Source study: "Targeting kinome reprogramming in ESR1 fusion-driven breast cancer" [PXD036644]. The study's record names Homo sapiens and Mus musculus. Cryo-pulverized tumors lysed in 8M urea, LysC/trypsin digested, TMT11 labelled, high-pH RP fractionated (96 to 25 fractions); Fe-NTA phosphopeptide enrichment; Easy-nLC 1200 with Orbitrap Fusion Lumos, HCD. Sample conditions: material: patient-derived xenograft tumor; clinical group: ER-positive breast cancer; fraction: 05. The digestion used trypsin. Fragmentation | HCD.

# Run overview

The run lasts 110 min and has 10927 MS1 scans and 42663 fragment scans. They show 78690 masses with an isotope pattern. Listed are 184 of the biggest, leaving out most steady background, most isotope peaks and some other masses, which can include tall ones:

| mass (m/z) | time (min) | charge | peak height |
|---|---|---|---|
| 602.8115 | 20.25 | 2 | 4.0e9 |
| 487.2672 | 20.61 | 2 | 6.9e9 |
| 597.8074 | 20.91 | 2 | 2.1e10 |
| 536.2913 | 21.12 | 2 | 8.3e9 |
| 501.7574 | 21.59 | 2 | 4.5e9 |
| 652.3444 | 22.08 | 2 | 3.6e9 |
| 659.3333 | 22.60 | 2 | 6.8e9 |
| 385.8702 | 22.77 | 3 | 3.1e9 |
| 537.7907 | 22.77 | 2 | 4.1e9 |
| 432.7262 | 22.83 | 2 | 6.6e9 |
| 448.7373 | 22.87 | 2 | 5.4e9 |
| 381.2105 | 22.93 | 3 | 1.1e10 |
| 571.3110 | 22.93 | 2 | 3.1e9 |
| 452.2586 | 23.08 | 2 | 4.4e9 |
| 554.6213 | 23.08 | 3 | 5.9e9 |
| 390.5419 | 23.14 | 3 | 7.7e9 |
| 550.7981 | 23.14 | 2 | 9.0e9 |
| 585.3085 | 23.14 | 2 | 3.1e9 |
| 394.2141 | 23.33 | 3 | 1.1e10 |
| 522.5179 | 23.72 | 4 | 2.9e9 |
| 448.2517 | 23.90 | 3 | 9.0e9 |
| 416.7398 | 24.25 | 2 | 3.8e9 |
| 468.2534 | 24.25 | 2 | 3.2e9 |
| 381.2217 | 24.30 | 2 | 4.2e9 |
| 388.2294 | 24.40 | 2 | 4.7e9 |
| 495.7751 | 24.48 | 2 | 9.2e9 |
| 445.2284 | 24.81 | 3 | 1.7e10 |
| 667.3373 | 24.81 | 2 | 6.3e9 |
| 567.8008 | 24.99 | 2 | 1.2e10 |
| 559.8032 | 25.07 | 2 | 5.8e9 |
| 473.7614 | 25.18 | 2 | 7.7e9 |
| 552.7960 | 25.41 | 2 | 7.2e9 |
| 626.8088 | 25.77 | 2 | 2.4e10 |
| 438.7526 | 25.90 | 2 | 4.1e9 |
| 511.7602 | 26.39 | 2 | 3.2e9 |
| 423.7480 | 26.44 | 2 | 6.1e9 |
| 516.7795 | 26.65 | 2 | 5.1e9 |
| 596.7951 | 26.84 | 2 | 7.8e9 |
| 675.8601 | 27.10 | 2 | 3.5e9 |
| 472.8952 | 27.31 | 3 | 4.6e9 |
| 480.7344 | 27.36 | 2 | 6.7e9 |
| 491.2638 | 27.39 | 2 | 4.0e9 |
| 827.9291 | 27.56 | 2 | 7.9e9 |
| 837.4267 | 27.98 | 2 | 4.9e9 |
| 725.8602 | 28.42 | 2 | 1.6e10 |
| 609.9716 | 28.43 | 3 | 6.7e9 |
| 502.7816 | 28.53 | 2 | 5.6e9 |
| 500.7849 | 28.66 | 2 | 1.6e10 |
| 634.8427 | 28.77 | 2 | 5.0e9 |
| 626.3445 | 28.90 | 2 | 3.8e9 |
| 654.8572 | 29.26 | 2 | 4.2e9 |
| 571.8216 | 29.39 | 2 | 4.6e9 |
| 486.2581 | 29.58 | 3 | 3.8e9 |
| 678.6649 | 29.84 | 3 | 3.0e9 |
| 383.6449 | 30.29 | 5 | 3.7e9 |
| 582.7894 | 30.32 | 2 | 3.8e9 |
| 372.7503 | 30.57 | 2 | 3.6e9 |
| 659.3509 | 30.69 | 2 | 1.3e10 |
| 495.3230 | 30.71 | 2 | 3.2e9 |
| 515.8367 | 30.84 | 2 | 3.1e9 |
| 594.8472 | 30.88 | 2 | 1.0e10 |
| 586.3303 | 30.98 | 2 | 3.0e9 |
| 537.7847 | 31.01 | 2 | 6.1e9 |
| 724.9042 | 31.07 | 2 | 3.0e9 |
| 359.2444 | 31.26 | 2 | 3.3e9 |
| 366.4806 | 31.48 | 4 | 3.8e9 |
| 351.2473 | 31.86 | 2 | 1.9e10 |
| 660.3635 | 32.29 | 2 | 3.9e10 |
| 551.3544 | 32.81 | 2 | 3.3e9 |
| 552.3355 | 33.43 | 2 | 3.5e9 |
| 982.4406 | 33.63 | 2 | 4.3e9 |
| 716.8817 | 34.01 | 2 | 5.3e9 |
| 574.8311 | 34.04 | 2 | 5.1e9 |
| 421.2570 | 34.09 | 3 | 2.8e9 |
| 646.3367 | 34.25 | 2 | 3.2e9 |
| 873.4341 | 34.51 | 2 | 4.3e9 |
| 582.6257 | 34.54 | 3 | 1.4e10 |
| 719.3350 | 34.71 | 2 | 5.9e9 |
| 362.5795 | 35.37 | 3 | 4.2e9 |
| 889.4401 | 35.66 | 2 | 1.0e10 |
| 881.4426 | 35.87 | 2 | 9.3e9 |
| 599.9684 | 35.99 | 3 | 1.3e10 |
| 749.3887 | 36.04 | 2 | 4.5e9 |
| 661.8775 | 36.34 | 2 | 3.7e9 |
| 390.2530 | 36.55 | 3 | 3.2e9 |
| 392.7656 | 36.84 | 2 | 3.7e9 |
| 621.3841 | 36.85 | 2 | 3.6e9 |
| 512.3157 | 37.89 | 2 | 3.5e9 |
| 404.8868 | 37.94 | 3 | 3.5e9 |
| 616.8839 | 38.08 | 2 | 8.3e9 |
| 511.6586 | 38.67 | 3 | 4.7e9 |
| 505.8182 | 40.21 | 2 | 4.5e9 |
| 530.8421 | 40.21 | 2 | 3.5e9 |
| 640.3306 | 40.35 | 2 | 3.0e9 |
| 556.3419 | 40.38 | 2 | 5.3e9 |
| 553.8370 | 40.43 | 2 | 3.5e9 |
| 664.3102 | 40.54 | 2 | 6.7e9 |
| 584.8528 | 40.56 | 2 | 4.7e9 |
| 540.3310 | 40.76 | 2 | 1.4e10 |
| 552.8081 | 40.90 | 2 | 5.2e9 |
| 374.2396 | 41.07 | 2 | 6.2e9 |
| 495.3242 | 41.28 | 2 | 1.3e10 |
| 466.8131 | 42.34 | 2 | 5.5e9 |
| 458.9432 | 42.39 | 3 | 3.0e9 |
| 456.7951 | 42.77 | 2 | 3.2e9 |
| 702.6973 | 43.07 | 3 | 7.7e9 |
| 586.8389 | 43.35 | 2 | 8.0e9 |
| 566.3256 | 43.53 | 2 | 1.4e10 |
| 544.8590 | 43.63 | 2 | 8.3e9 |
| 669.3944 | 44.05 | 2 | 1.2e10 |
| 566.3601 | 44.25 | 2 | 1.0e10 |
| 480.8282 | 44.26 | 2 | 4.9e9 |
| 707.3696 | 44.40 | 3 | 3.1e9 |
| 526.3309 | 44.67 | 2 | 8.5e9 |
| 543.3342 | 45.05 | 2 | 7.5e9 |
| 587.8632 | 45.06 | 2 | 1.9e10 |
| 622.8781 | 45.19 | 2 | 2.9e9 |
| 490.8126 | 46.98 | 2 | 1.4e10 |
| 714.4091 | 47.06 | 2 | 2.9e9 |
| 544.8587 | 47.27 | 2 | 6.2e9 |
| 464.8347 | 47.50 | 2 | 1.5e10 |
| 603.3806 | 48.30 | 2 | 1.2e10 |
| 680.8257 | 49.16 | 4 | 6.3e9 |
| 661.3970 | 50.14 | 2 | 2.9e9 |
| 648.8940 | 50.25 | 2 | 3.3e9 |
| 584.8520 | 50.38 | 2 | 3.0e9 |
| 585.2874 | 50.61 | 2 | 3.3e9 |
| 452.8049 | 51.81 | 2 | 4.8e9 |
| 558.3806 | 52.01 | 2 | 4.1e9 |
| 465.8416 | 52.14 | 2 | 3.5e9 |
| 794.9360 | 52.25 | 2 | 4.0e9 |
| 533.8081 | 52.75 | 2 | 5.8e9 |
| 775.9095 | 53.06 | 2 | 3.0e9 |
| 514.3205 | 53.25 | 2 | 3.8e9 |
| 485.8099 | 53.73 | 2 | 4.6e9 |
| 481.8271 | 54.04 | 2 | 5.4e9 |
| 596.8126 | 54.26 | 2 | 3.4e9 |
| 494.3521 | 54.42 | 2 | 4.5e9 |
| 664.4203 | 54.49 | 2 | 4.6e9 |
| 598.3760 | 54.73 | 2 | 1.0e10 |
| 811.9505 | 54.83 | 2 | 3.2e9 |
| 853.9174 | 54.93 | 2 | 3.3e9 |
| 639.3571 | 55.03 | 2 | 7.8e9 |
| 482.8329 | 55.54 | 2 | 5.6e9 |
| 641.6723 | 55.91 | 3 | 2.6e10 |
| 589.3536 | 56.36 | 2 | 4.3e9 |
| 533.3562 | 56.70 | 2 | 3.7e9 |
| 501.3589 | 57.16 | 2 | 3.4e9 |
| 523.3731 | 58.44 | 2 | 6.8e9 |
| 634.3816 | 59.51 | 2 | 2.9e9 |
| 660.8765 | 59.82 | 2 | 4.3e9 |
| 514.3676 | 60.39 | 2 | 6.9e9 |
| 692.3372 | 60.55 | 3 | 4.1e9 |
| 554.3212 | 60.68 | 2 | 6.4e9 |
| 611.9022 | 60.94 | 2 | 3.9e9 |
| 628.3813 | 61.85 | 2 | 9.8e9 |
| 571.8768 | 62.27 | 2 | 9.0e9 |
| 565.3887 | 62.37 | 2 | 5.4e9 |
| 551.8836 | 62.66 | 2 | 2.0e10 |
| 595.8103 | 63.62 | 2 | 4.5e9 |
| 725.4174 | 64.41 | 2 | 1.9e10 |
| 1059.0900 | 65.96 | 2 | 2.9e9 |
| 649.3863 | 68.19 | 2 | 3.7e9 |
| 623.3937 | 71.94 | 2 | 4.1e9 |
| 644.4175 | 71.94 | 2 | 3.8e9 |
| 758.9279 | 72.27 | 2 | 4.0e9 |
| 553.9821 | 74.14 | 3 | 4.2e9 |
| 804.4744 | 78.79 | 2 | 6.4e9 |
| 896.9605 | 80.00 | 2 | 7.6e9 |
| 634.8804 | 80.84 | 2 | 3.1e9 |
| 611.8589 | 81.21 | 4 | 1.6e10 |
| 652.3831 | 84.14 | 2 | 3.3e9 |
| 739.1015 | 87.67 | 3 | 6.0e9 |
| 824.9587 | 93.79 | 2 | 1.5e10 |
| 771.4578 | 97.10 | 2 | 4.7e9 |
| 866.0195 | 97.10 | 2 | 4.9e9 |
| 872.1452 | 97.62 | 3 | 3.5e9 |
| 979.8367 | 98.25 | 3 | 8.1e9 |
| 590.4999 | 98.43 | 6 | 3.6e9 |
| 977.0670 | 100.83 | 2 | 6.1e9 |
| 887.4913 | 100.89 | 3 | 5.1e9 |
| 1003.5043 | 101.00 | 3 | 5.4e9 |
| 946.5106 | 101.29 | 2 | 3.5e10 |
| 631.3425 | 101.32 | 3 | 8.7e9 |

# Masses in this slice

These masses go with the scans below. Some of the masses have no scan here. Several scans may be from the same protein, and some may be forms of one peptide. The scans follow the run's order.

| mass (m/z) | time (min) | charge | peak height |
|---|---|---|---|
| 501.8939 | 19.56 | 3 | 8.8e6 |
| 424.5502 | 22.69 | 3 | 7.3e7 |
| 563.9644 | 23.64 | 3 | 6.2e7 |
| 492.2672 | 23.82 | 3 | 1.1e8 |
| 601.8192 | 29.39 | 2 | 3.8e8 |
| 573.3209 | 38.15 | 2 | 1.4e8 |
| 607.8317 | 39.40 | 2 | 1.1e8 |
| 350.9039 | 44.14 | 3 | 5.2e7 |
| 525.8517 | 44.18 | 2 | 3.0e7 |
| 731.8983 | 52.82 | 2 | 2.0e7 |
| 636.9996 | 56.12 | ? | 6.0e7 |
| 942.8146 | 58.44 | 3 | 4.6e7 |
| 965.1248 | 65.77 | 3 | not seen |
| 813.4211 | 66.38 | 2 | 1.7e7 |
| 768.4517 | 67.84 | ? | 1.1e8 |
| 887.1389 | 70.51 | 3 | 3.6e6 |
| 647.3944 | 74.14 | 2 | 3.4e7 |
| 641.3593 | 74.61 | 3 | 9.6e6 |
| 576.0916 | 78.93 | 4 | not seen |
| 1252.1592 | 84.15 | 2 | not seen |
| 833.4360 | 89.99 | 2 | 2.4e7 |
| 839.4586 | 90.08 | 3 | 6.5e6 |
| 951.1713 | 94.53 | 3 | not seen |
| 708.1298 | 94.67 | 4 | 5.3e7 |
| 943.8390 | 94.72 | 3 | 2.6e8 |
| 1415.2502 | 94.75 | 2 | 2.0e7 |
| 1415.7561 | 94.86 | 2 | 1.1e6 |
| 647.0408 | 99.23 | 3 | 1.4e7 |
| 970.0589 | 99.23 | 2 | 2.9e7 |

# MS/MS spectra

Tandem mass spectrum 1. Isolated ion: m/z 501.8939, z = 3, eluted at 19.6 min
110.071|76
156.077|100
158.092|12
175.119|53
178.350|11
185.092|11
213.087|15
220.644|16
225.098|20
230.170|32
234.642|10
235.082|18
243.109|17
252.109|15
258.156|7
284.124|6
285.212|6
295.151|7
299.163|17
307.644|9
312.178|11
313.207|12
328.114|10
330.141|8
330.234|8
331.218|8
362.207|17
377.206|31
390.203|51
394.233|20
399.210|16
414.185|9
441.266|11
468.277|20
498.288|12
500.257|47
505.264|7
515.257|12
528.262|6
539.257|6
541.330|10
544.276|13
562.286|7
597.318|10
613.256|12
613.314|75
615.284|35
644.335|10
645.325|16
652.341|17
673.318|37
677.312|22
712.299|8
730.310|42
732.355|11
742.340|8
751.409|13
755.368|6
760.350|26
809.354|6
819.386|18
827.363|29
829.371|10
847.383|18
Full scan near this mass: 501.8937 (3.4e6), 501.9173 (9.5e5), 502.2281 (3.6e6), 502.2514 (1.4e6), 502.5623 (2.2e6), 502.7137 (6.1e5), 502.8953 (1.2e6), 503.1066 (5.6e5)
Fragment ions: 175.119: y1 +R, 312.178: y2 +H, 399.210: y3 +S, 500.257: y4 +T, 615.284: y5 +D, 730.310: y6 +D, 827.363: y7 +P, 414.185: y7^2, 377.206: b1 +(+229.16)-M(+15.99), 505.264: b2 +Q, 562.286: b3 +G, 677.312: b4 +D, 158.092: y1-NH3, 295.151: y2-NH3, 712.299: y6-H2O, 809.354: y7-H2O, 441.266: b2-CH4SO, 498.288: b3-CH4SO, 544.276: b3-H2O, 613.314: b4-CH4SO, 328.114: int(DPD), 110.071: immonium H, 230.170: tag ion
Top hit: (+229.16)-M(+15.99)QGDPDDTSHR (99%)

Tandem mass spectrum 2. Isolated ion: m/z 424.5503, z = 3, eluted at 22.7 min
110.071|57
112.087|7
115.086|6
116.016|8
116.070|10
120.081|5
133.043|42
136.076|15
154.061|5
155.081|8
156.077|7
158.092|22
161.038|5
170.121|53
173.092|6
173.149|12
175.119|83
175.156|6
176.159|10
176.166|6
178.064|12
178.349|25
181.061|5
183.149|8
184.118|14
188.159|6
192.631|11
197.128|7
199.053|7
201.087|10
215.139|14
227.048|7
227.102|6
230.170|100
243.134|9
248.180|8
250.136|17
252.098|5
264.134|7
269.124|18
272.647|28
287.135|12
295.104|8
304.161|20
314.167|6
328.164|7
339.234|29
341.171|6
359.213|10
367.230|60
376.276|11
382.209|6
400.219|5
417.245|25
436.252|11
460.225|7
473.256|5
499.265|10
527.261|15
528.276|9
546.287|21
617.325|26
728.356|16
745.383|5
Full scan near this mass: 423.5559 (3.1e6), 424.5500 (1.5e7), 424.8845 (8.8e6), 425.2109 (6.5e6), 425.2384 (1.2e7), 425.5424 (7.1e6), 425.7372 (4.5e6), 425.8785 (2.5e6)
Fragment ions: 175.119: y1 +R, 304.161: y2 +E, 417.245: y3 +L, 546.287: y4 +E, 617.325: y5 +A, 745.383: y6 +Q, 367.230: b1 +(+229.16)-H, 184.118: b1^2, 527.261: b2 +C(+57.02), 264.134: b2^2, 328.164: b3^2 +Q, 158.092: y1-NH3, 287.135: y2-NH3, 400.219: y3-NH3, 528.276: y4-H2O, 728.356: y6-NH3, 339.234: a1, 499.265: a2, 173.092: int(AE-CO), 201.087: int(AE), 215.139: int(EL-CO), 243.134: int(EL), 110.071: immonium H, 112.087: immonium R-NH3, 133.043: immonium C(cam), 230.170: tag ion
Top hit: (+229.16)-HC(+57.02)QAELER (99%)

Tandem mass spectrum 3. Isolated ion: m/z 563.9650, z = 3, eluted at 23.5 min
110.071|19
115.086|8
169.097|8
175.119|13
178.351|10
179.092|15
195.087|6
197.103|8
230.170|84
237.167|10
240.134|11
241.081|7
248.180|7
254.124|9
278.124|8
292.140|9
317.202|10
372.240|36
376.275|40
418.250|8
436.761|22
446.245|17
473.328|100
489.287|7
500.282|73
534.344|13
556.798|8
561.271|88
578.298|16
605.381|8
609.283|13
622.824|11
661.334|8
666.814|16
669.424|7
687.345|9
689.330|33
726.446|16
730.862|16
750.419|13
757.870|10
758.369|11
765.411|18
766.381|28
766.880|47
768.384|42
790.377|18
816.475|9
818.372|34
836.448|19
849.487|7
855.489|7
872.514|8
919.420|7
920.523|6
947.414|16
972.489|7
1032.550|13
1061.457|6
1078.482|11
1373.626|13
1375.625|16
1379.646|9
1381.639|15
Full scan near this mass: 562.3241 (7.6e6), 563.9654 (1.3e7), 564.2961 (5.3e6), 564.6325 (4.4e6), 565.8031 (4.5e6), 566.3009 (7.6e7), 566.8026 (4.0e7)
Fragment ions: 376.275: y1 +K(+229.16), 473.328: y2 +P, 237.167: y2^2, 372.240: y5^2 +GGR, 872.514: y6 +E, 436.761: y6^2, 622.824: y9^2 +DQE, 687.345: y10^2 +E, 317.202: b1 +(+229.16)-S, 446.245: b2 +E, 561.271: b3 +D, 689.330: b4 +Q, 818.372: b5 +E, 947.414: b6 +E, 1061.457: b8 +GG, 609.283: b9^2 +R, 669.424: y4-NH3, 726.446: y5-NH3, 855.489: y6-NH3, 556.798: y8-NH3^2, 418.250: a2, 661.334: a4, 790.377: a5, 919.420: a6, 230.170: tag ion
Top hit: (+229.16)-SEDQEEGGRPK(+229.16) (99%)

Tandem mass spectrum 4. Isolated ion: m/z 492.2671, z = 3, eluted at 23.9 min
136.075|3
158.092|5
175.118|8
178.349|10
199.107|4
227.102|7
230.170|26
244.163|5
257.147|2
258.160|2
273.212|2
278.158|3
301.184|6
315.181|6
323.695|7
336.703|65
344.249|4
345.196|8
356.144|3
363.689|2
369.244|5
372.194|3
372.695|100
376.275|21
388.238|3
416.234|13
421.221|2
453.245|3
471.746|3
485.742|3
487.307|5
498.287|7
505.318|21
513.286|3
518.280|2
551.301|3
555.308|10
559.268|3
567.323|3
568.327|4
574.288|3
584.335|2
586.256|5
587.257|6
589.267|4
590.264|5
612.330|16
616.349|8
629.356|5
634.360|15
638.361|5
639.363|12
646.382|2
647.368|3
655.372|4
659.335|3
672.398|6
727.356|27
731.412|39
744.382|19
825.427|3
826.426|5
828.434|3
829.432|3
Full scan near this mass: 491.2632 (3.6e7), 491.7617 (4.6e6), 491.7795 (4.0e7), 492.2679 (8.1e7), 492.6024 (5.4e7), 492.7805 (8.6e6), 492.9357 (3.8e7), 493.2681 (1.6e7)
Fragment ions: 376.275: y1 +K(+229.16), 505.318: y2 +E, 634.360: y3 +E, 731.412: y4 +P, 258.160: b2^2 +(+229.16)-RE, 629.356: b4 +GG, 315.181: b4^2, 744.382: b5 +D, 372.695: b5^2, 421.221: b6^2 +P, 485.742: b7^2 +E, 487.307: y2-H2O, 616.349: y3-H2O, 828.434: y5-H2O, 498.287: b2-NH3, 555.308: b3-NH3, 278.158: b3-NH3^2, 612.330: b4-NH3, 727.356: b5-NH3, 363.689: b5-H2O^2, 199.107: int(PE-CO), 227.102: int(PE), 356.144: int(PEE), 230.170: tag ion
Top hit: (+229.16)-REGGDPEEK(+229.16) (99%)

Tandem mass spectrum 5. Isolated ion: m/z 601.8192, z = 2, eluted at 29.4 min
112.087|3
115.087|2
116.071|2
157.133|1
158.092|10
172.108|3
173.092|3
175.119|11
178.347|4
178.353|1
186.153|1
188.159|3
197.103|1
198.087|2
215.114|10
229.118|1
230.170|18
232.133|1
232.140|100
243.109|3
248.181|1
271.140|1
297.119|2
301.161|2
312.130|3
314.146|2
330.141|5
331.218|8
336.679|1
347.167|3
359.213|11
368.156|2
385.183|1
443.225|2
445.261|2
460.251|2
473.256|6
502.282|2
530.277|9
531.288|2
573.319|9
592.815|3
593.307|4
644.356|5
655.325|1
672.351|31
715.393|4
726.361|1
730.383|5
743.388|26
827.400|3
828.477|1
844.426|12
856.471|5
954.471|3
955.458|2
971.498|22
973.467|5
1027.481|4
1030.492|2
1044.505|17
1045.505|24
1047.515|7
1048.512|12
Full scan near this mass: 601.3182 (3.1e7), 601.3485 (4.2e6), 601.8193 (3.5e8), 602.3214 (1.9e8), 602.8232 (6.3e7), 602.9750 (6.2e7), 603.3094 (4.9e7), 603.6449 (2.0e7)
Fragment ions: 175.119: y1 +R, 232.140: y2 +G, 347.167: y3 +D, 460.251: y4 +L, 531.288: y5 +A, 730.383: y8 +GAA, 844.426: y9 +N, 359.213: b1 +(+229.16)-E, 473.256: b2 +N, 530.277: b3 +G, 672.351: b5 +AA, 743.388: b6 +A, 856.471: b7 +L, 971.498: b8 +D, 158.092: y1-NH3, 215.114: y2-NH3, 330.141: y3-NH3, 443.225: y4-NH3, 827.400: y9-NH3, 655.325: b5-NH3, 726.361: b6-NH3, 954.471: b8-NH3, 331.218: a1, 445.261: a2, 502.282: a3, 644.356: a5, 715.393: a6, 828.477: a7, 592.815: precursor-H2O^2, 593.307: precursor-NH3^2, 229.118: int(LD), 243.109: int(NGA), 271.140: int(GAAA), 314.146: int(NGAA), 112.087: immonium R-NH3, 230.170: tag ion
Top hit: (+229.16)-ENGAAALDGR (99%)

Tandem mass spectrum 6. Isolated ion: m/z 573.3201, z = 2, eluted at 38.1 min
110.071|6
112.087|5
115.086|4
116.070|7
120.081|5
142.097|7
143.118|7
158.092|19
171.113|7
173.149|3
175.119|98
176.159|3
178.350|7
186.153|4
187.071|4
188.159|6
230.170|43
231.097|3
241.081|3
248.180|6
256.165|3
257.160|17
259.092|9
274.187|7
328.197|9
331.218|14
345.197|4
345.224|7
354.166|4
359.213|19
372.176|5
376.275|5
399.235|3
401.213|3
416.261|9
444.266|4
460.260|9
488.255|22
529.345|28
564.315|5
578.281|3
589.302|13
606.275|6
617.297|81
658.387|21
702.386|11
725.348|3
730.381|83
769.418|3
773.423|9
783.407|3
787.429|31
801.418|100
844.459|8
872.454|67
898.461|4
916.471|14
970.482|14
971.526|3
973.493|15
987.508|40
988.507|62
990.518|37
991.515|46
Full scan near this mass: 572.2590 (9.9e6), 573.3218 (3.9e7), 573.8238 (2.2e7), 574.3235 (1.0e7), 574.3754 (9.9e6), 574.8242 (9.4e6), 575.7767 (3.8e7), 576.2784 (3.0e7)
Fragment ions: 175.119: y1 +R, 274.187: y2 +V, 345.224: y3 +A, 416.261: y4 +A, 529.345: y5 +L, 658.387: y6 +E, 787.429: y7 +E, 359.213: b1 +(+229.16)-E, 488.255: b2 +E, 617.297: b3 +E, 730.381: b4 +L, 801.418: b5 +A, 872.454: b6 +A, 971.526: b7 +V, 158.092: y1-NH3, 257.160: y2-NH3, 328.197: y3-NH3, 399.235: y4-NH3, 769.418: y7-H2O, 783.407: b5-H2O, 331.218: a1, 460.260: a2, 589.302: a3, 702.386: a4, 773.423: a5, 844.459: a6, 564.315: precursor-H2O^2, 143.118: int(AV-CO), 171.113: int(AV), 231.097: int(EE-CO), 241.081: int(EE-H2O), 256.165: int(LAA), 259.092: int(EE), 354.166: int(EEL-H2O), 372.176: int(EEL), 112.087: immonium R-NH3, 230.170: tag ion
Top hit: (+229.16)-EEELAAVR (99%)

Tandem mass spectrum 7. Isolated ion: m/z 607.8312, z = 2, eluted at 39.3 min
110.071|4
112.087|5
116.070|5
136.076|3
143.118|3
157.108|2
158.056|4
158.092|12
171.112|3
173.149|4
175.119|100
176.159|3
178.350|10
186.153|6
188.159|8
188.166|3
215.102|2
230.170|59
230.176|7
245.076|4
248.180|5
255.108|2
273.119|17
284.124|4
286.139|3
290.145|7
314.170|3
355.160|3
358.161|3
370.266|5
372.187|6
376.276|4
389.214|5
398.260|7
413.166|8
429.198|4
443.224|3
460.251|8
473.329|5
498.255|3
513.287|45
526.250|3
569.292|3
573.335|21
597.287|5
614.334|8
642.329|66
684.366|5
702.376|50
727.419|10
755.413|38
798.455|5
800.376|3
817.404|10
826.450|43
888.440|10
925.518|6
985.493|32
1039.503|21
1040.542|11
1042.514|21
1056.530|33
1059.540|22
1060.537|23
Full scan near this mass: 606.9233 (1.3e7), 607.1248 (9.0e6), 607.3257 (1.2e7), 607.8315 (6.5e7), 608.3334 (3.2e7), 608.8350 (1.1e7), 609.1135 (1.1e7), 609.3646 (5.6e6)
Fragment ions: 175.119: y1 +R, 290.145: y2 +D, 389.214: y3 +V, 460.251: y4 +A, 573.335: y5 +I, 702.376: y6 +E, 817.404: y7 +D, 888.440: y8 +A, 398.260: b2 +(+229.16)-PA, 513.287: b3 +D, 642.329: b4 +E, 755.413: b5 +I, 826.450: b6 +A, 925.518: b7 +V, 1040.542: b8 +D, 157.108: y1-H2O, 158.092: y1-NH3, 273.119: y2-NH3, 372.187: y3-NH3, 443.224: y4-NH3, 684.366: y6-H2O, 800.376: y7-NH3, 370.266: a2, 614.334: a4, 727.419: a5, 798.455: a6, 143.118: int(AV-CO), 171.112: int(AV), 215.102: int(VD), 245.076: int(DE), 286.139: int(AVD), 314.170: int(EIA), 358.161: int(DEI), 429.198: int(ADEI), 112.087: immonium R-NH3, 230.170: tag ion
Top hit: (+229.16)-PADEIAVDR (99%)

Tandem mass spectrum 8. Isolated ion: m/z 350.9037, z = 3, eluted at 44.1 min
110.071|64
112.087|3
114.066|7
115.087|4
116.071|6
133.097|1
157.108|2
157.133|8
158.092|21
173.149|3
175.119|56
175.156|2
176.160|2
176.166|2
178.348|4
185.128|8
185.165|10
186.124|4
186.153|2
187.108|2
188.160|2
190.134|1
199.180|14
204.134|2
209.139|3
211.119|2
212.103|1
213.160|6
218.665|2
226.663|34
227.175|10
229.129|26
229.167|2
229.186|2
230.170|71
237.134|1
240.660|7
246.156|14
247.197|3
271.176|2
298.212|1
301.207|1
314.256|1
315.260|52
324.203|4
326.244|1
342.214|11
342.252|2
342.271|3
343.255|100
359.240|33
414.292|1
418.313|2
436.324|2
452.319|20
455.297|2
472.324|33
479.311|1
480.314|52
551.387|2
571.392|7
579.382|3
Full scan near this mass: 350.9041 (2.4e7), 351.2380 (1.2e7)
Fragment ions: 175.119: y1 +R, 246.156: y2 +A, 359.240: y3 +L, 472.324: y4 +I, 571.392: y5 +V, 343.255: b1 +(+229.16)-I, 480.314: b2 +H, 240.660: b2^2, 579.382: b3 +V, 157.108: y1-H2O, 158.092: y1-NH3, 229.129: y2-NH3, 342.214: y3-NH3, 455.297: y4-NH3, 315.260: a1, 452.319: a2, 551.387: a3, 157.133: int(LA-CO), 185.128: int(LA), 185.165: int(VI-CO), 199.180: int(IL-CO), 209.139: int(HV-CO), 213.160: int(VI), 227.175: int(IL), 237.134: int(HV), 298.212: int(ILA), 326.244: int(VIL), 110.071: immonium H, 112.087: immonium R-NH3, 230.170: tag ion
Top hit: (+229.16)-IHVILAR (99%)

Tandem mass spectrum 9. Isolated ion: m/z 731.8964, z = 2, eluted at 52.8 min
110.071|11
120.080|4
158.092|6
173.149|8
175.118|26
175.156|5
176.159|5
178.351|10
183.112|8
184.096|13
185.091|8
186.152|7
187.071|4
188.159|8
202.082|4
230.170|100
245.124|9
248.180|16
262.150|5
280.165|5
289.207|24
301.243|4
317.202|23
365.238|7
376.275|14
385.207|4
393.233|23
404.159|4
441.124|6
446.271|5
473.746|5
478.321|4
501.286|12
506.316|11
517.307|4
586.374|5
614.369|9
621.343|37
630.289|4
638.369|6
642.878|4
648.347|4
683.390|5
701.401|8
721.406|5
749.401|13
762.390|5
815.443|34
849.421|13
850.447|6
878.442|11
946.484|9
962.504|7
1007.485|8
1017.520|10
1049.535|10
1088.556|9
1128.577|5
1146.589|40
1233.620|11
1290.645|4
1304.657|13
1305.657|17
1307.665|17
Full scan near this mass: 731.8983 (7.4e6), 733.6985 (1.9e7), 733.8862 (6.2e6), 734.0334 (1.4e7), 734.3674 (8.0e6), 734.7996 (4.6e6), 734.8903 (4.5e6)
Fragment ions: 175.118: y1 +R, 262.150: y2 +S, 446.271: y4 +AL, 517.307: y5 +A, 648.347: y6 +M, 762.390: y7 +N, 849.421: y8 +S, 962.504: y9 +I, 1049.535: y10 +S, 1146.589: y11 +P, 317.202: b1 +(+229.16)-S, 501.286: b3 +PS, 614.369: b4 +I, 701.401: b5 +S, 815.443: b6 +N, 946.484: b7 +M, 1017.520: b8 +A, 1088.556: b9 +A, 158.092: y1-NH3, 245.124: y2-NH3, 1128.577: y11-H2O, 683.390: b5-H2O, 289.207: a1, 586.374: a4, 385.207: int(PSIS), 404.159: int(SNMA), 630.289: int(PSISNM), 230.170: tag ion
Top hit: (+229.16)-SPSISNMAALSR (99%)

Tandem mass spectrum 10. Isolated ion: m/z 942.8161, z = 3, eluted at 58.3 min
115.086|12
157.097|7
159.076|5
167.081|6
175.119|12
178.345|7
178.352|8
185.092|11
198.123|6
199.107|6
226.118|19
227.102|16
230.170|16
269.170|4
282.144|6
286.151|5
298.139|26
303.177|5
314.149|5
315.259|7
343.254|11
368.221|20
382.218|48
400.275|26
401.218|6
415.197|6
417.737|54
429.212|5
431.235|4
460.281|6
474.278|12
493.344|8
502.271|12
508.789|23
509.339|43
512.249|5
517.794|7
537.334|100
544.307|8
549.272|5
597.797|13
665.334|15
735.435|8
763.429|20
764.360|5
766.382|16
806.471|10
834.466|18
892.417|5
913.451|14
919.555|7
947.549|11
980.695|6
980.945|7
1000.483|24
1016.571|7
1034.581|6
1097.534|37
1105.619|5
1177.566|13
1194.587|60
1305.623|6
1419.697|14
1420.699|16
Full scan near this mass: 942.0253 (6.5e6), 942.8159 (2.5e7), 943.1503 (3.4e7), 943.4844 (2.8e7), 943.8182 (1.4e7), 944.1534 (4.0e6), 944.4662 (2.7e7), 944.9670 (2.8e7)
Fragment ions: 175.119: y1 +R, 303.177: y2 +Q, 431.235: y3 +Q, 502.271: y4 +A, 665.334: y5 +Y, 766.382: y6 +T, 913.451: y7 +F, 1000.483: y8 +S, 1097.534: y9 +P, 549.272: y9^2, 1194.587: y10 +P, 597.797: y10^2, 1419.697: y12 +PQ, 343.254: b1 +(+229.16)-L, 400.275: b2 +G, 537.334: b3 +H, 269.170: b3^2, 763.429: b5 +PE, 382.218: b5^2, 834.466: b6 +A, 417.737: b6^2, 947.549: b7 +L, 474.278: b7^2, 1034.581: b8 +S, 517.794: b8^2, 1105.619: b9 +A, 286.151: y2-NH3, 1177.566: y10-NH3, 1305.623: y11-NH3, 1016.571: b8-H2O, 508.789: b8-H2O^2, 544.307: b9-H2O^2, 315.259: a1, 509.339: a3, 735.435: a5, 806.471: a6, 919.555: a7, 157.097: int(SP-CO), 159.076: int(SA), 167.081: int(SP-H2O), 185.092: int(SP), 198.123: int(PQ-CO), 199.107: int(PE-CO), 226.118: int(PQ), 227.102: int(PE), 282.144: int(PPS), 298.139: int(PEA), 429.212: int(PPSF), 230.170: tag ion, 1420.699: y12+i
Top hit: (+229.16)-LGHPEALSAGTGSPQPPSFTYAQQR (99%)

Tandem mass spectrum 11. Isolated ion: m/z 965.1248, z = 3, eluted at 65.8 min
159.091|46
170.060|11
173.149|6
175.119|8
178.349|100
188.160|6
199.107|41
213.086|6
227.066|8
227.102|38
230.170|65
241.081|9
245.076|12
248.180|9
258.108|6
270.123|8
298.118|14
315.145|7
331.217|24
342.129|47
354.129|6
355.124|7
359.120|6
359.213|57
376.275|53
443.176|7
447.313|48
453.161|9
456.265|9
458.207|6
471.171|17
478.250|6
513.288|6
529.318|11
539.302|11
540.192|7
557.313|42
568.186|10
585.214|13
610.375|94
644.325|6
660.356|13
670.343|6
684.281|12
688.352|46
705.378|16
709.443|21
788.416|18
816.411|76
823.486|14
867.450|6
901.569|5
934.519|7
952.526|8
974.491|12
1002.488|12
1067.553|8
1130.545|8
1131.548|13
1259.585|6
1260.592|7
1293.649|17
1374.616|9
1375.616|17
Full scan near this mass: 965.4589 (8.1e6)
Fragment ions: 376.275: y1 +K(+229.16), 447.313: y2 +A, 610.375: y3 +Y, 709.443: y4 +V, 823.486: y5 +N, 952.526: y6 +E, 1067.553: y7 +D, 1293.649: y9 +PE, 359.213: b1 +(+229.16)-E, 456.265: b2 +P, 557.313: b3 +T, 688.352: b4 +M, 816.411: b5 +Q, 1002.488: b6 +W, 1130.545: b7 +Q, 1259.585: b8 +E, 1374.616: b9 +D, 934.519: y6-H2O, 539.302: b3-H2O, 670.343: b4-H2O, 331.217: a1, 529.318: a3, 660.356: a4, 788.416: a5, 974.491: a6, 199.107: int(PT), 213.086: int(DP), 227.066: int(ED-H2O), 227.102: int(PE), 245.076: int(ED), 258.108: int(QE), 315.145: int(QW), 342.129: int(EDP), 359.120: int(DEN), 458.207: int(PTMQ), 471.171: int(EDPE), 585.214: int(PEDEN), 684.281: int(PEDENV), 159.091: immonium W, 230.170: tag ion, 1260.592: b8+i
Top hit: (+229.16)-EPTMQWQEDPEPEDENVYAK(+229.16) (99%)

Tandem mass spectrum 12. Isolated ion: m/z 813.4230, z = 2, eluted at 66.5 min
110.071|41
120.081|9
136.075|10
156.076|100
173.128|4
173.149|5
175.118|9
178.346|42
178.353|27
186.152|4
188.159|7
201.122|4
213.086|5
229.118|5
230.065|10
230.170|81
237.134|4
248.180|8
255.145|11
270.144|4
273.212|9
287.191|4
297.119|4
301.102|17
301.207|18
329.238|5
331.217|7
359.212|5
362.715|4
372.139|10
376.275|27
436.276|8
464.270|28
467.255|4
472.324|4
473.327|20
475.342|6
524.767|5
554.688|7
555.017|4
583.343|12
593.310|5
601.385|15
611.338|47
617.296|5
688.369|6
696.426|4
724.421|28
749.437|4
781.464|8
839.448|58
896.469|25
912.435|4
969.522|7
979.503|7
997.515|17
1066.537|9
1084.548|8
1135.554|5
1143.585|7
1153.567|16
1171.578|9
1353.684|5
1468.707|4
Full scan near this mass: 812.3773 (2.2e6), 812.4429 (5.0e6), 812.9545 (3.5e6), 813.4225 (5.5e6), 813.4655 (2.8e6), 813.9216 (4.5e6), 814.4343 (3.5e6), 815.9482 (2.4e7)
Fragment ions: 156.076: y1 +H, 255.145: y2 +V, 301.207: b1 +(+229.16)-A, 464.270: b2 +Y, 611.338: b3 +F, 724.421: b4 +L, 839.448: b5 +D, 896.469: b6 +G, 997.515: b7 +T, 1084.548: b8 +S, 1171.578: b9 +S, 237.134: y2-H2O, 979.503: b7-H2O, 1066.537: b8-H2O, 1153.567: b9-H2O, 1353.684: b11-H2O, 273.212: a1, 436.276: a2, 583.343: a3, 696.426: a4, 969.522: a7, 1143.585: a9, 173.128: int(VT-CO), 201.122: int(VT), 229.118: int(LD), 110.071: immonium H, 120.081: immonium F, 136.075: immonium Y, 230.170: tag ion
Top hit: (+229.16)-AYFLDGTSSVTVH (99%)

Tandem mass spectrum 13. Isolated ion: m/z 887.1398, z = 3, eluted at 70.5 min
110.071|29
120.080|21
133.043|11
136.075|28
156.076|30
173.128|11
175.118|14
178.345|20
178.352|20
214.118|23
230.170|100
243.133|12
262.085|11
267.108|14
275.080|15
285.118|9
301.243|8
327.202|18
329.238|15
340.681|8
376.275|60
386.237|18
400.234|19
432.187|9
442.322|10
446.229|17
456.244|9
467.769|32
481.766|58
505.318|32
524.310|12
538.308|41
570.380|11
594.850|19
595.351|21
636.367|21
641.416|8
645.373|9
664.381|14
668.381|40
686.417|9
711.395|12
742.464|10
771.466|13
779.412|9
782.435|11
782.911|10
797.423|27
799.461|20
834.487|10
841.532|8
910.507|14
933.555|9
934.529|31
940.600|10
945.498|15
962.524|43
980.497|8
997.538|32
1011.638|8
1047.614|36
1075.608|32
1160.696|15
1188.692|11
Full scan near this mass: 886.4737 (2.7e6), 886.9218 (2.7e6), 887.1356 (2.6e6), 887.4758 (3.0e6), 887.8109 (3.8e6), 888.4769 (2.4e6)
Fragment ions: 376.275: y1 +K(+229.16), 505.318: y2 +E, 668.381: y3 +Y, 797.423: y4 +E, 910.507: y5 +L, 997.538: y6 +S, 799.461: b5, 400.234: b5^2, 962.524: b6 +Y, 481.766: b6^2, 1075.608: b7 +I, 538.308: b7^2, 1188.692: b8 +L, 594.850: b8^2, 645.373: b9^2 +T, 779.412: y4-H2O, 711.395: b4-NH3, 782.435: b5-NH3, 945.498: b6-NH3, 636.367: b9-H2O^2, 771.466: a5, 934.529: a6, 1047.614: a7, 1160.696: a8, 214.118: int(NV), 243.133: int(LE), 262.085: int(TC(+57.02)), 275.080: int(C(+57.02)N), 133.043: immonium C(cam), 136.075: immonium Y, 230.170: tag ion, 595.351: b8^2+i
Top hit: (+229.16)-RVENAYILTC(+57.02)NVSLEYEK(+229.16) (90%); alternatively (+229.16)-QVRDAYILTC(+57.02)NVSLEYEK(+229.16) (5%)
More than one sequence is compatible with the scan.

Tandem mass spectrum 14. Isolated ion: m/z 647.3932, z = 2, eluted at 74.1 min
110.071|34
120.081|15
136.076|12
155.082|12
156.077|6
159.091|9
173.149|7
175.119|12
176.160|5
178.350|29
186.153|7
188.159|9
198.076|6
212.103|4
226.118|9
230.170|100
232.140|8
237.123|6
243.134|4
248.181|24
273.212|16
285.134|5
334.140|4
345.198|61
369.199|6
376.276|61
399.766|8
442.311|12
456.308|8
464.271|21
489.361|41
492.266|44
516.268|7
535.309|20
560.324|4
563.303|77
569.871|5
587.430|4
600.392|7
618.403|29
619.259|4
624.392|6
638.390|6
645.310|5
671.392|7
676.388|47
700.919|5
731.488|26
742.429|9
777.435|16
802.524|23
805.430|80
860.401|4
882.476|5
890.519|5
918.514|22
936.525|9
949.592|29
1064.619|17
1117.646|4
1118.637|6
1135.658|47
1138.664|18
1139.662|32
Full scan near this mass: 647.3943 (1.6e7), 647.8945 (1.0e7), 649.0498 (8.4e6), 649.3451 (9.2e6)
Fragment ions: 376.276: y1 +K(+229.16), 489.361: y2 +L, 618.403: y3 +E, 731.488: y4 +L, 802.524: y5 +A, 949.592: y6 +F, 345.198: b1 +(+229.16)-D, 492.266: b2 +F, 563.303: b3 +A, 676.388: b4 +L, 805.430: b5 +E, 918.514: b6 +L, 600.392: y3-H2O, 464.271: a2, 535.309: a3, 777.435: a5, 890.519: a6, 638.390: precursor-H2O^2, 243.134: int(LE), 120.081: immonium F, 230.170: tag ion
Top hit: (+229.16)-DFALELK(+229.16) (99%)

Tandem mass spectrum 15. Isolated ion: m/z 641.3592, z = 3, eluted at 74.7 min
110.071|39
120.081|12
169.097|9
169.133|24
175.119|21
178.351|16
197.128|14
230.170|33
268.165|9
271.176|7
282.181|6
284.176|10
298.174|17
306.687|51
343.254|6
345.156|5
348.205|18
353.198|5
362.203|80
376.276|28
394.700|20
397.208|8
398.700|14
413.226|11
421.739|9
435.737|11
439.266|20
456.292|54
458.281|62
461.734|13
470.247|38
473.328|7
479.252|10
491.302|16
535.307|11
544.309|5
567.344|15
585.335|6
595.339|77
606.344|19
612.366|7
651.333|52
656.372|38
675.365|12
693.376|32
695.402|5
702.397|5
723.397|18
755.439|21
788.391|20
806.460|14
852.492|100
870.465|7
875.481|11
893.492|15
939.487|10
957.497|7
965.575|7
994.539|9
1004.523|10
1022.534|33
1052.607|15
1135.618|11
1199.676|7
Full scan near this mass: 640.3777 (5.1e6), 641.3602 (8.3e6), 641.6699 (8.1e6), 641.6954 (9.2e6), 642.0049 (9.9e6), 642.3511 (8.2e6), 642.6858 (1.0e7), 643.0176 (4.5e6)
Fragment ions: 175.119: y1 +R, 456.292: y4 +PAL, 585.335: y5 +E, 656.372: y6 +A, 755.439: y7 +V, 852.492: y8 +P, 965.575: y9 +L, 1052.607: y10 +S, 1199.676: y11 +F, 343.254: b1 +(+229.16)-L, 458.281: b2 +D, 595.339: b3 +H, 298.174: b3^2, 723.397: b4 +Q, 362.203: b4^2, 870.465: b5 +F, 435.737: b5^2, 957.497: b6 +S, 479.252: b6^2, 271.176: y2-NH3, 439.266: y4-NH3, 353.198: b4-H2O^2, 939.487: b6-H2O, 470.247: b6-H2O^2, 567.344: a3, 695.402: a4, 169.097: int(PA), 169.133: int(PV-CO), 197.128: int(PV), 268.165: int(PVA), 282.181: int(PAL), 397.208: int(PVAE), 110.071: immonium H, 120.081: immonium F, 230.170: tag ion
Top hit: (+229.16)-LDHQFSLPVAEPALR (99%)
Probably mixed in: (+229.16)-GTFASLSELHC(+57.02)DK(+229.16)/3 at m/z 641.67, with 376.276: y1, 491.302: y2, 535.307: b3, 606.344: b4, 651.333: y3, 693.376: b5, 788.391: y4, 806.460: b6, 893.492: b7, 1022.534: b8, 1135.618: b9

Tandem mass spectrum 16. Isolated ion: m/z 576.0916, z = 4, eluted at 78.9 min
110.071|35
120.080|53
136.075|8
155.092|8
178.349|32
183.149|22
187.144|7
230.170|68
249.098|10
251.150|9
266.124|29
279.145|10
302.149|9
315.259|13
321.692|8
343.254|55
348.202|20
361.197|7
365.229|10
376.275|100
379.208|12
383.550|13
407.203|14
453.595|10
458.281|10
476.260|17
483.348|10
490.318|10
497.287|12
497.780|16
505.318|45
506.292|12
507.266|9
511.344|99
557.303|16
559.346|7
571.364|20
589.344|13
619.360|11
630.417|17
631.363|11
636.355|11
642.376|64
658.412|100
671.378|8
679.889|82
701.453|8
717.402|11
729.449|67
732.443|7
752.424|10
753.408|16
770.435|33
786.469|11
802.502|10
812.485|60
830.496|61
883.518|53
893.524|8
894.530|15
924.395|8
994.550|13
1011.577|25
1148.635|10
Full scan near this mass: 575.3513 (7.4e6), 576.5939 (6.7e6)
Fragment ions: 376.275: y1 +K(+229.16), 505.318: y2 +E, 642.376: y3 +H, 321.692: y3^2, 770.435: y4 +Q, 883.518: y5 +L, 1011.577: y6 +Q, 506.292: y6^2, 1148.635: y7 +H, 383.550: y7^3, 631.363: y8^2 +I, 679.889: y9^2 +P, 453.595: y9^3, 343.254: b1 +(+229.16)-L, 511.344: b3 +PA, 658.412: b4 +F, 729.449: b5 +A, 830.496: b6 +T, 752.424: y4-H2O, 753.408: y4-NH3, 994.550: y6-NH3, 497.287: y6-H2O^2, 497.780: y6-NH3^2, 671.378: y9-NH3^2, 812.485: b6-H2O, 315.259: a1, 483.348: a3, 630.417: a4, 701.453: a5, 802.502: a6, 251.150: int(IH), 266.124: int(HQ), 348.202: int(PIH), 379.208: int(IHQ), 476.260: int(PIHQ), 507.266: int(HQLQ), 589.344: int(PIHQL), 717.402: int(PIHQLQ), 110.071: immonium H, 120.080: immonium F, 230.170: tag ion
Top hit: (+229.16)-LPAFATIPIHQLQHEK(+229.16) (99%)

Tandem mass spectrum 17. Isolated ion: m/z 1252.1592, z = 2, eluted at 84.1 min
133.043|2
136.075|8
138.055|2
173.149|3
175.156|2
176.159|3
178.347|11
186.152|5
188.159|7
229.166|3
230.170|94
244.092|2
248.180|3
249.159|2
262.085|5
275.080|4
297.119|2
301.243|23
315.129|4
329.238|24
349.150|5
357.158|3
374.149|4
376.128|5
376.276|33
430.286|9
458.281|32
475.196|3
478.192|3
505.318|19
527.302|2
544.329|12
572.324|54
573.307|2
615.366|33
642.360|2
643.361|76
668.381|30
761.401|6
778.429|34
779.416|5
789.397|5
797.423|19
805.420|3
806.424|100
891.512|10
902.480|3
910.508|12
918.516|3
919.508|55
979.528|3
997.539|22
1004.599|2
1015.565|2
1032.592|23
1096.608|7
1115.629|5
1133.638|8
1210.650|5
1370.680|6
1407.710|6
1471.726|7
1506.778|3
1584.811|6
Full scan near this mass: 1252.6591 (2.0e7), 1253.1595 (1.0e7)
Compared with scan 13, the neutral mass is about 156.09 Da lighter. The peaks in common include that scan's y1, y2, y3, y4, y5 and y6. Moved by the same mass: that scan's b5 to 643.361 (b4 here), b6 to 806.424 (b5 here), b7 to 919.508 (b6 here), b8 to 1032.592 (b7 here).
Fragment ions: 376.276: y1 +K(+229.16), 505.318: y2 +E, 668.381: y3 +Y, 797.423: y4 +E, 910.508: y5 +L, 997.539: y6 +S, 1096.608: y7 +V, 1210.650: y8 +N, 1370.680: y9 +C(+57.02), 1471.726: y10 +T, 1584.811: y11 +L, 329.238: b1 +(+229.16)-V, 458.281: b2 +E, 572.324: b3 +N, 643.361: b4 +A, 806.424: b5 +Y, 919.508: b6 +I, 1032.592: b7 +L, 1133.638: b8 +T, 1407.710: b10 +C(+57.02)N, 1506.778: b11 +V, 779.416: y4-H2O, 979.528: y6-H2O, 789.397: b5-NH3, 902.480: b6-NH3, 1015.565: b7-NH3, 1115.629: b8-H2O, 301.243: a1, 430.286: a2, 544.329: a3, 615.366: a4, 778.429: a5, 891.512: a6, 1004.599: a7, 244.092: int(EN), 262.085: int(TC(+57.02)), 275.080: int(C(+57.02)N), 297.119: int(ENA-H2O), 315.129: int(ENA), 349.150: int(NAY), 374.149: int(C(+57.02)NV), 376.128: int(TC(+57.02)N), 475.196: int(TC(+57.02)NV), 478.192: int(ENAY), 133.043: immonium C(cam), 136.075: immonium Y, 230.170: tag ion
Top hit: (+229.16)-VENAYILTC(+57.02)NVSLEYEK(+229.16) (99%)

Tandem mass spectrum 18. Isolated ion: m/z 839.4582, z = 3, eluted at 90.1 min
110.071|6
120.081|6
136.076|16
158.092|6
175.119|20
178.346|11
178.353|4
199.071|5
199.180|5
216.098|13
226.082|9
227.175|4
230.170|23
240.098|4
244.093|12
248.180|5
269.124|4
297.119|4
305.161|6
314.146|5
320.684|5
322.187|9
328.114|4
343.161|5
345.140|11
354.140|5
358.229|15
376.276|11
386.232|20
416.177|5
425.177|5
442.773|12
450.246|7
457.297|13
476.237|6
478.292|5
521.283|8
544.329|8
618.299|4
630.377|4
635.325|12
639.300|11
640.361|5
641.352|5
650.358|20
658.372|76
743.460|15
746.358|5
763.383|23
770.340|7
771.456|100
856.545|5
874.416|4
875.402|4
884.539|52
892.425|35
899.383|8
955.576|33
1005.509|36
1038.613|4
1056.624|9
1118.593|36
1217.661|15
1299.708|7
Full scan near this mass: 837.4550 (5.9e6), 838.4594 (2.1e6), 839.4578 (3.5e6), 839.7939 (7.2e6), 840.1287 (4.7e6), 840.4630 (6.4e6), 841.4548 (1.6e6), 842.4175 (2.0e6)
Fragment ions: 175.119: y1 +R, 322.187: y2 +F, 450.246: y3 +Q, 521.283: y4 +A, 635.325: y5 +N, 763.383: y6 +Q, 892.425: y7 +E, 1005.509: y8 +L, 1118.593: y9 +L, 1217.661: y10 +V, 358.229: b1 +(+229.16)-Q, 457.297: b2 +V, 544.329: b3 +S, 658.372: b4 +N, 771.456: b5 +L, 884.539: b6 +L, 955.576: b7 +A, 1056.624: b8 +T, 1299.708: b10 +NE, 158.092: y1-NH3, 305.161: y2-NH3, 618.299: y5-NH3, 746.358: y6-NH3, 874.416: y7-H2O, 875.402: y7-NH3, 640.361: b4-H2O, 1038.613: b8-H2O, 630.377: a4, 743.460: a5, 856.545: a6, 199.180: int(LL-CO), 216.098: int(TN), 226.082: int(NE-H2O), 227.175: int(LL), 244.093: int(NE), 314.146: int(QNA), 343.161: int(NEV), 345.140: int(TNE), 416.177: int(ATNE), 120.081: immonium F, 230.170: tag ion
Top hit: (+229.16)-QVSNLLATNEVLLEQNAQFR (99%)

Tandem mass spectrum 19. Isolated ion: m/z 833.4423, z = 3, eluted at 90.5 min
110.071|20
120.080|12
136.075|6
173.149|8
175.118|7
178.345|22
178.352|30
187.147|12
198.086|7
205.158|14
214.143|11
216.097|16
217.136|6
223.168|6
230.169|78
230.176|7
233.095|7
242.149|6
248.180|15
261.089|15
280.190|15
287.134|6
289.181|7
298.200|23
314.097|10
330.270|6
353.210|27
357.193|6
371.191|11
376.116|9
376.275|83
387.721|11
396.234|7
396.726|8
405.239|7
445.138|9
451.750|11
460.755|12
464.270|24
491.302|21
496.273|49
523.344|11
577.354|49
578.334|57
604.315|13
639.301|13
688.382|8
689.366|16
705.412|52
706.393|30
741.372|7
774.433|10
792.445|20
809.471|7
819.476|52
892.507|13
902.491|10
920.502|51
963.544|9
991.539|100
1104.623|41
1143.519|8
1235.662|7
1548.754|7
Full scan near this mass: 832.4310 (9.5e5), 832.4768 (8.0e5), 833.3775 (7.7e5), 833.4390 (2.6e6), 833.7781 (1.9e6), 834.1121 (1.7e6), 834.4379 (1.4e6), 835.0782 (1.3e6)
Fragment ions: 376.275: y1 +K(+229.16), 491.302: y2 +D, 578.334: y3 +S, 706.393: y4 +Q, 819.476: y5 +L, 464.270: b2 +(+229.16)-SF, 577.354: b3 +L, 705.412: b4 +Q, 792.445: b5 +S, 920.502: b6 +Q, 991.539: b7 +A, 1104.623: b8 +I, 1235.662: b9 +M, 689.366: y4-NH3, 688.382: b4-NH3, 774.433: b5-H2O, 902.491: b6-H2O, 1548.754: b12-H2O, 892.507: a6, 963.544: a7, 198.086: int(QS-H2O), 216.097: int(QS), 233.095: int(ME-CO), 242.149: int(LQ), 261.089: int(ME), 287.134: int(SQA), 376.116: int(MED), 120.080: immonium F, 230.169: tag ion
Top hit: (+229.16)-SFLQSQAIMEDSILQSDK(+229.16) (99%)

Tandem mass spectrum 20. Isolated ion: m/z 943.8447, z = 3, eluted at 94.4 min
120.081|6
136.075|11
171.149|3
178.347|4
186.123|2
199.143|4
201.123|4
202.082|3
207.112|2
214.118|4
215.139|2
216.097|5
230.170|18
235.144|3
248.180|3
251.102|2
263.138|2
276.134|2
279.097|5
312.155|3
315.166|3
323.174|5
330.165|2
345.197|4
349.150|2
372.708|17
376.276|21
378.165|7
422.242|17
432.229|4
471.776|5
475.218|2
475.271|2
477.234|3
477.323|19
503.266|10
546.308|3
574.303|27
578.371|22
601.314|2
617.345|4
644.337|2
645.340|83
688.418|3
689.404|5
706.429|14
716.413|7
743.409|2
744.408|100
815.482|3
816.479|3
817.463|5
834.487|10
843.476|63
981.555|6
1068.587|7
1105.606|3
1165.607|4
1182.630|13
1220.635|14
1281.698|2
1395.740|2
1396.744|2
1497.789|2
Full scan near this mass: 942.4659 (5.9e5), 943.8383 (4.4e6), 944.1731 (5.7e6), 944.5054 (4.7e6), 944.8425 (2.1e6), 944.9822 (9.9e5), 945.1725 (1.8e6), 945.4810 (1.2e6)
Fragment ions: 376.276: y1 +K(+229.16), 477.323: y2 +T, 578.371: y3 +T, 706.429: y4 +Q, 834.487: y5 +Q, 981.555: y6 +F, 1068.587: y7 +S, 1182.630: y8 +N, 1281.698: y9 +V, 1395.740: y10 +N, 345.197: b1 +(+229.16)-D, 432.229: b2 +S, 503.266: b3 +A, 574.303: b4 +A, 645.340: b5 +A, 744.408: b6 +V, 843.476: b7 +V, 1105.606: b9 +VY, 1220.635: b10 +D, 688.418: y4-H2O, 689.404: y4-NH3, 816.479: y5-H2O, 817.463: y5-NH3, 1165.607: y8-NH3, 475.271: a3, 546.308: a4, 617.345: a5, 716.413: a6, 815.482: a7, 171.149: int(VV-CO), 186.123: int(NV-CO), 199.143: int(VV), 202.082: int(NS), 214.118: int(NV), 215.139: int(IT), 216.097: int(TN), 235.144: int(VY-CO), 251.102: int(YD-CO), 263.138: int(VY), 276.134: int(FQ), 279.097: int(YD), 312.155: int(DIT-H2O), 315.166: int(TNV), 330.165: int(DIT), 349.150: int(NSF), 378.165: int(VYD), 477.234: int(VVYD), 120.081: immonium F, 136.075: immonium Y, 230.170: tag ion, 1396.744: y10+i
Top hit: (+229.16)-DSAAAVVVYDITNVNSFQQTTK(+229.16) (90%)

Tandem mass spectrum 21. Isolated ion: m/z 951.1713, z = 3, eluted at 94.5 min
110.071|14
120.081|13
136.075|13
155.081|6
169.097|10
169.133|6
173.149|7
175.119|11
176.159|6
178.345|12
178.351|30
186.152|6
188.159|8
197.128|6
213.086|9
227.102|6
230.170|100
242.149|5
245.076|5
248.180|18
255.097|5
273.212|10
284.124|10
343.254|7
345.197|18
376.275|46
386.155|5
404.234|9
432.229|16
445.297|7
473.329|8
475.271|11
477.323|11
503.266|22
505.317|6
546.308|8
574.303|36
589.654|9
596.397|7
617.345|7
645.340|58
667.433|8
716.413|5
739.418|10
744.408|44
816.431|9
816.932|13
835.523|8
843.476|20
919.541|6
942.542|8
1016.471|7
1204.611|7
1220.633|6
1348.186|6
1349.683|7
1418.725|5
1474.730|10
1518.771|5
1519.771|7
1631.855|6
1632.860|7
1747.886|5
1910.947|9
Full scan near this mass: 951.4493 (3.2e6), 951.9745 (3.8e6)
Fragment ions: -
Top hit: unidentified

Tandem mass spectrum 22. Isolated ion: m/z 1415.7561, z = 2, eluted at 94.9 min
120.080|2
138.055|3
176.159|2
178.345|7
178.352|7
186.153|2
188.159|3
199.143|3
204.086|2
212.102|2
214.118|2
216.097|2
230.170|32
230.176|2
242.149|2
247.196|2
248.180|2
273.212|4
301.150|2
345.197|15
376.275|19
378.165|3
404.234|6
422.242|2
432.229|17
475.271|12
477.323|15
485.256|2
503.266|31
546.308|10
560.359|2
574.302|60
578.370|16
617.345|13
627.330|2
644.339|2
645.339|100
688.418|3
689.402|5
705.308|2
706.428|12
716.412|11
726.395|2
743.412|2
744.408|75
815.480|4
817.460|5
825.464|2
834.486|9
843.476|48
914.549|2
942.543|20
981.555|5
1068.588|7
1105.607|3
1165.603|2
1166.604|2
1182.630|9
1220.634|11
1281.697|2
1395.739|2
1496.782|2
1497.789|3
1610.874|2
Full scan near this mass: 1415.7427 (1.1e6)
Fragment ions: 376.275: y1 +K(+229.16), 477.323: y2 +T, 578.370: y3 +T, 706.428: y4 +Q, 834.486: y5 +Q, 981.555: y6 +F, 1068.588: y7 +S, 1182.630: y8 +N, 1281.697: y9 +V, 1395.739: y10 +N, 1496.782: y11 +T, 345.197: b1 +(+229.16)-D, 432.229: b2 +S, 503.266: b3 +A, 574.302: b4 +A, 645.339: b5 +A, 744.408: b6 +V, 843.476: b7 +V, 942.543: b8 +V, 1105.607: b9 +Y, 1220.634: b10 +D, 560.359: y3-H2O, 688.418: y4-H2O, 689.402: y4-NH3, 817.460: y5-NH3, 1165.603: y8-NH3, 485.256: b3-H2O, 627.330: b5-H2O, 726.395: b6-H2O, 825.464: b7-H2O, 404.234: a2, 475.271: a3, 546.308: a4, 617.345: a5, 716.412: a6, 815.480: a7, 914.549: a8, 199.143: int(VV), 214.118: int(NV), 216.097: int(TN), 242.149: int(AAV), 301.150: int(VNS), 378.165: int(VYD), 120.080: immonium F, 230.170: tag ion, 1166.604: y8-NH3+i, 1497.789: y11+i
Top hit: (+229.16)-DSAAAVVVYDITNVNSFQQTTK(+229.16) via the M+1 peak (99%)

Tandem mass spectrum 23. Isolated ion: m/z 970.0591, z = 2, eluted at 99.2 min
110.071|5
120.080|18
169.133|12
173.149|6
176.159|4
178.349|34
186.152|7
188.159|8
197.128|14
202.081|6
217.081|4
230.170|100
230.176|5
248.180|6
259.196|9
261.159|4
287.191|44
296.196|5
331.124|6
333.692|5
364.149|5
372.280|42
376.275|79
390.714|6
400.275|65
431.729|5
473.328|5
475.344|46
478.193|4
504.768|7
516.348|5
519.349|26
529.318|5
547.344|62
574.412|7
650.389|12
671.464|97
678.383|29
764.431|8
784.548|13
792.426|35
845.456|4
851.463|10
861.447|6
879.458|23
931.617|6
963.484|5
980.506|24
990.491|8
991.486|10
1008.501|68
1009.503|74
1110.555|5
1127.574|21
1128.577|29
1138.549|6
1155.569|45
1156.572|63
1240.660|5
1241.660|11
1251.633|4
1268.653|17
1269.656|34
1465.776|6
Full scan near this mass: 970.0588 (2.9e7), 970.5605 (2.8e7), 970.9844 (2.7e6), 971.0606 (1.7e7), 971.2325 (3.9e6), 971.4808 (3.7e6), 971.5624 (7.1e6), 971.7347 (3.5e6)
Fragment ions: 376.275: y1 +K(+229.16), 475.344: y2 +V, 574.412: y3 +V, 671.464: y4 +P, 784.548: y5 +L, 931.617: y6 +F, 287.191: b1 +(+229.16)-G, 400.275: b2 +L, 547.344: b3 +F, 678.383: b4 +M, 792.426: b5 +N, 879.458: b6 +S, 1008.501: b7 +E, 1155.569: b8 +F, 1268.653: b9 +L, 861.447: b6-H2O, 990.491: b7-H2O, 1138.549: b8-NH3, 1251.633: b9-NH3, 259.196: a1, 372.280: a2, 519.349: a3, 650.389: a4, 764.431: a5, 851.463: a6, 980.506: a7, 1127.574: a8, 1240.660: a9, 169.133: int(PV-CO), 197.128: int(PV), 202.081: int(NS), 217.081: int(SE), 261.159: int(LF), 296.196: int(PVV), 331.124: int(NSE), 364.149: int(SEF), 478.193: int(NSEF), 120.080: immonium F, 230.170: tag ion, 1009.503: b7+i, 1128.577: a8+i, 1156.572: b8+i
Top hit: (+229.16)-GLFMNSEFLPVVK(+229.16) (99%)

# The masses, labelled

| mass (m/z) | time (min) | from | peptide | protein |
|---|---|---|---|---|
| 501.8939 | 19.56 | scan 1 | (+229.16)-M(+15.99)QGDPDDTSHR | ZNF598 |
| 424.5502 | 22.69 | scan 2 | (+229.16)-HC(+57.02)QAELER | Gbp3 |
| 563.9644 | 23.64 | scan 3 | (+229.16)-SEDQEEGGRPK(+229.16) | ZNF598 |
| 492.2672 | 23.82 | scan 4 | (+229.16)-REGGDPEEK(+229.16) | MMTAG2 |
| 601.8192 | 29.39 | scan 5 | (+229.16)-ENGAAALDGR | SYNJ2BP |
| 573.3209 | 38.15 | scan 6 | (+229.16)-EEELAAVR | MMTAG2 |
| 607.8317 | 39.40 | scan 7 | (+229.16)-PADEIAVDR | Fscn1 |
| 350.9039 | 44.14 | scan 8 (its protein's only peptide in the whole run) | (+229.16)-IHVILAR | PCTP (rests on one peptide) |
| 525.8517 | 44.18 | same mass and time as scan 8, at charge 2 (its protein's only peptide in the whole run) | (+229.16)-IHVILAR | PCTP (rests on one peptide) |
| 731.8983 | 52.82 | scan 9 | (+229.16)-SPSISNMAALSR | ANAPC1 |
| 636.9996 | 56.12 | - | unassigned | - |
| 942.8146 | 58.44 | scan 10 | (+229.16)-LGHPEALSAGTGSPQPPSFTYAQQR | ZYX |
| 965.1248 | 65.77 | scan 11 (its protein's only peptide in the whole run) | (+229.16)-EPTMQWQEDPEPEDENVYAK(+229.16) | Ndufb11 (rests on one peptide) |
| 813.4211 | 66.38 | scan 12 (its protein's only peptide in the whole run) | (+229.16)-AYFLDGTSSVTVH | Cd109 (rests on one peptide) |
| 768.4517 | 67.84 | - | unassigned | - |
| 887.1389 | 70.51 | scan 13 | (+229.16)-RVENAYILTC(+57.02)NVSLEYEK(+229.16) | Cct6a |
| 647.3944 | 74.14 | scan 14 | (+229.16)-DFALELK(+229.16) | Gbp3 |
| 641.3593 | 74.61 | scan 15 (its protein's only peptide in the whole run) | (+229.16)-LDHQFSLPVAEPALR | HDAC4 (rests on one peptide) |
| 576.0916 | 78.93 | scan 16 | (+229.16)-LPAFATIPIHQLQHEK(+229.16) | ZNF598 |
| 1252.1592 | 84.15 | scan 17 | (+229.16)-VENAYILTC(+57.02)NVSLEYEK(+229.16) | Cct6a |
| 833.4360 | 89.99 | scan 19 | (+229.16)-SFLQSQAIMEDSILQSDK(+229.16) | Gbp3 |
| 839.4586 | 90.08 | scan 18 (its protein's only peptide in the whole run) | (+229.16)-QVSNLLATNEVLLEQNAQFR | ZC3H10 (rests on one peptide) |
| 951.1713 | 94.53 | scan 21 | unassigned | - |
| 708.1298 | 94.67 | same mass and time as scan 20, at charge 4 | (+229.16)-DSAAAVVVYDITNVNSFQQTTK(+229.16) | Rab6a (or a close relative) |
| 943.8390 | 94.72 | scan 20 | (+229.16)-DSAAAVVVYDITNVNSFQQTTK(+229.16) | Rab6a (or a close relative) |
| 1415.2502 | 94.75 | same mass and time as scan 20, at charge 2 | (+229.16)-DSAAAVVVYDITNVNSFQQTTK(+229.16) | Rab6a (or a close relative) |
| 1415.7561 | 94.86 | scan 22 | (+229.16)-DSAAAVVVYDITNVNSFQQTTK(+229.16) via the M+1 peak | Rab6a (or a close relative) |
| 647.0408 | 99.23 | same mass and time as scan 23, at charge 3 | (+229.16)-GLFMNSEFLPVVK(+229.16) | ANAPC1 |
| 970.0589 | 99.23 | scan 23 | (+229.16)-GLFMNSEFLPVVK(+229.16) | ANAPC1 |

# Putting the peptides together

- Scans 1, 3 and 16: 3 peptides of E3 ubiquitin-protein ligase ZNF598 (ZNF598, Q86UK7). These scans cover residues 81-96, 174-184 and 364-374 of its 904 residues.
- Scans 2, 14 and 19: 3 peptides of Guanylate-binding protein 3 (Gbp3, Q61107, Mus musculus). These scans cover residues 176-182, 399-406 and 456-473 of its 620 residues.
- Scans 4 and 6: 2 peptides of Multiple myeloma tumor-associated protein 2 (MMTAG2, Q9BU76). These scans cover residues 64-71 and 105-113 of its 263 residues.
- Scans 9 and 23: 2 peptides of Anaphase-promoting complex subunit 1 (ANAPC1, Q9H1A4). These scans cover residues 341-352 and 1837-1849 of its 1944 residues.
- Scans 13 and 17: 2 peptides of T-complex protein 1 subunit zeta (Cct6a, P80317, Mus musculus). These scans cover residues 224-241 of its 531 residues.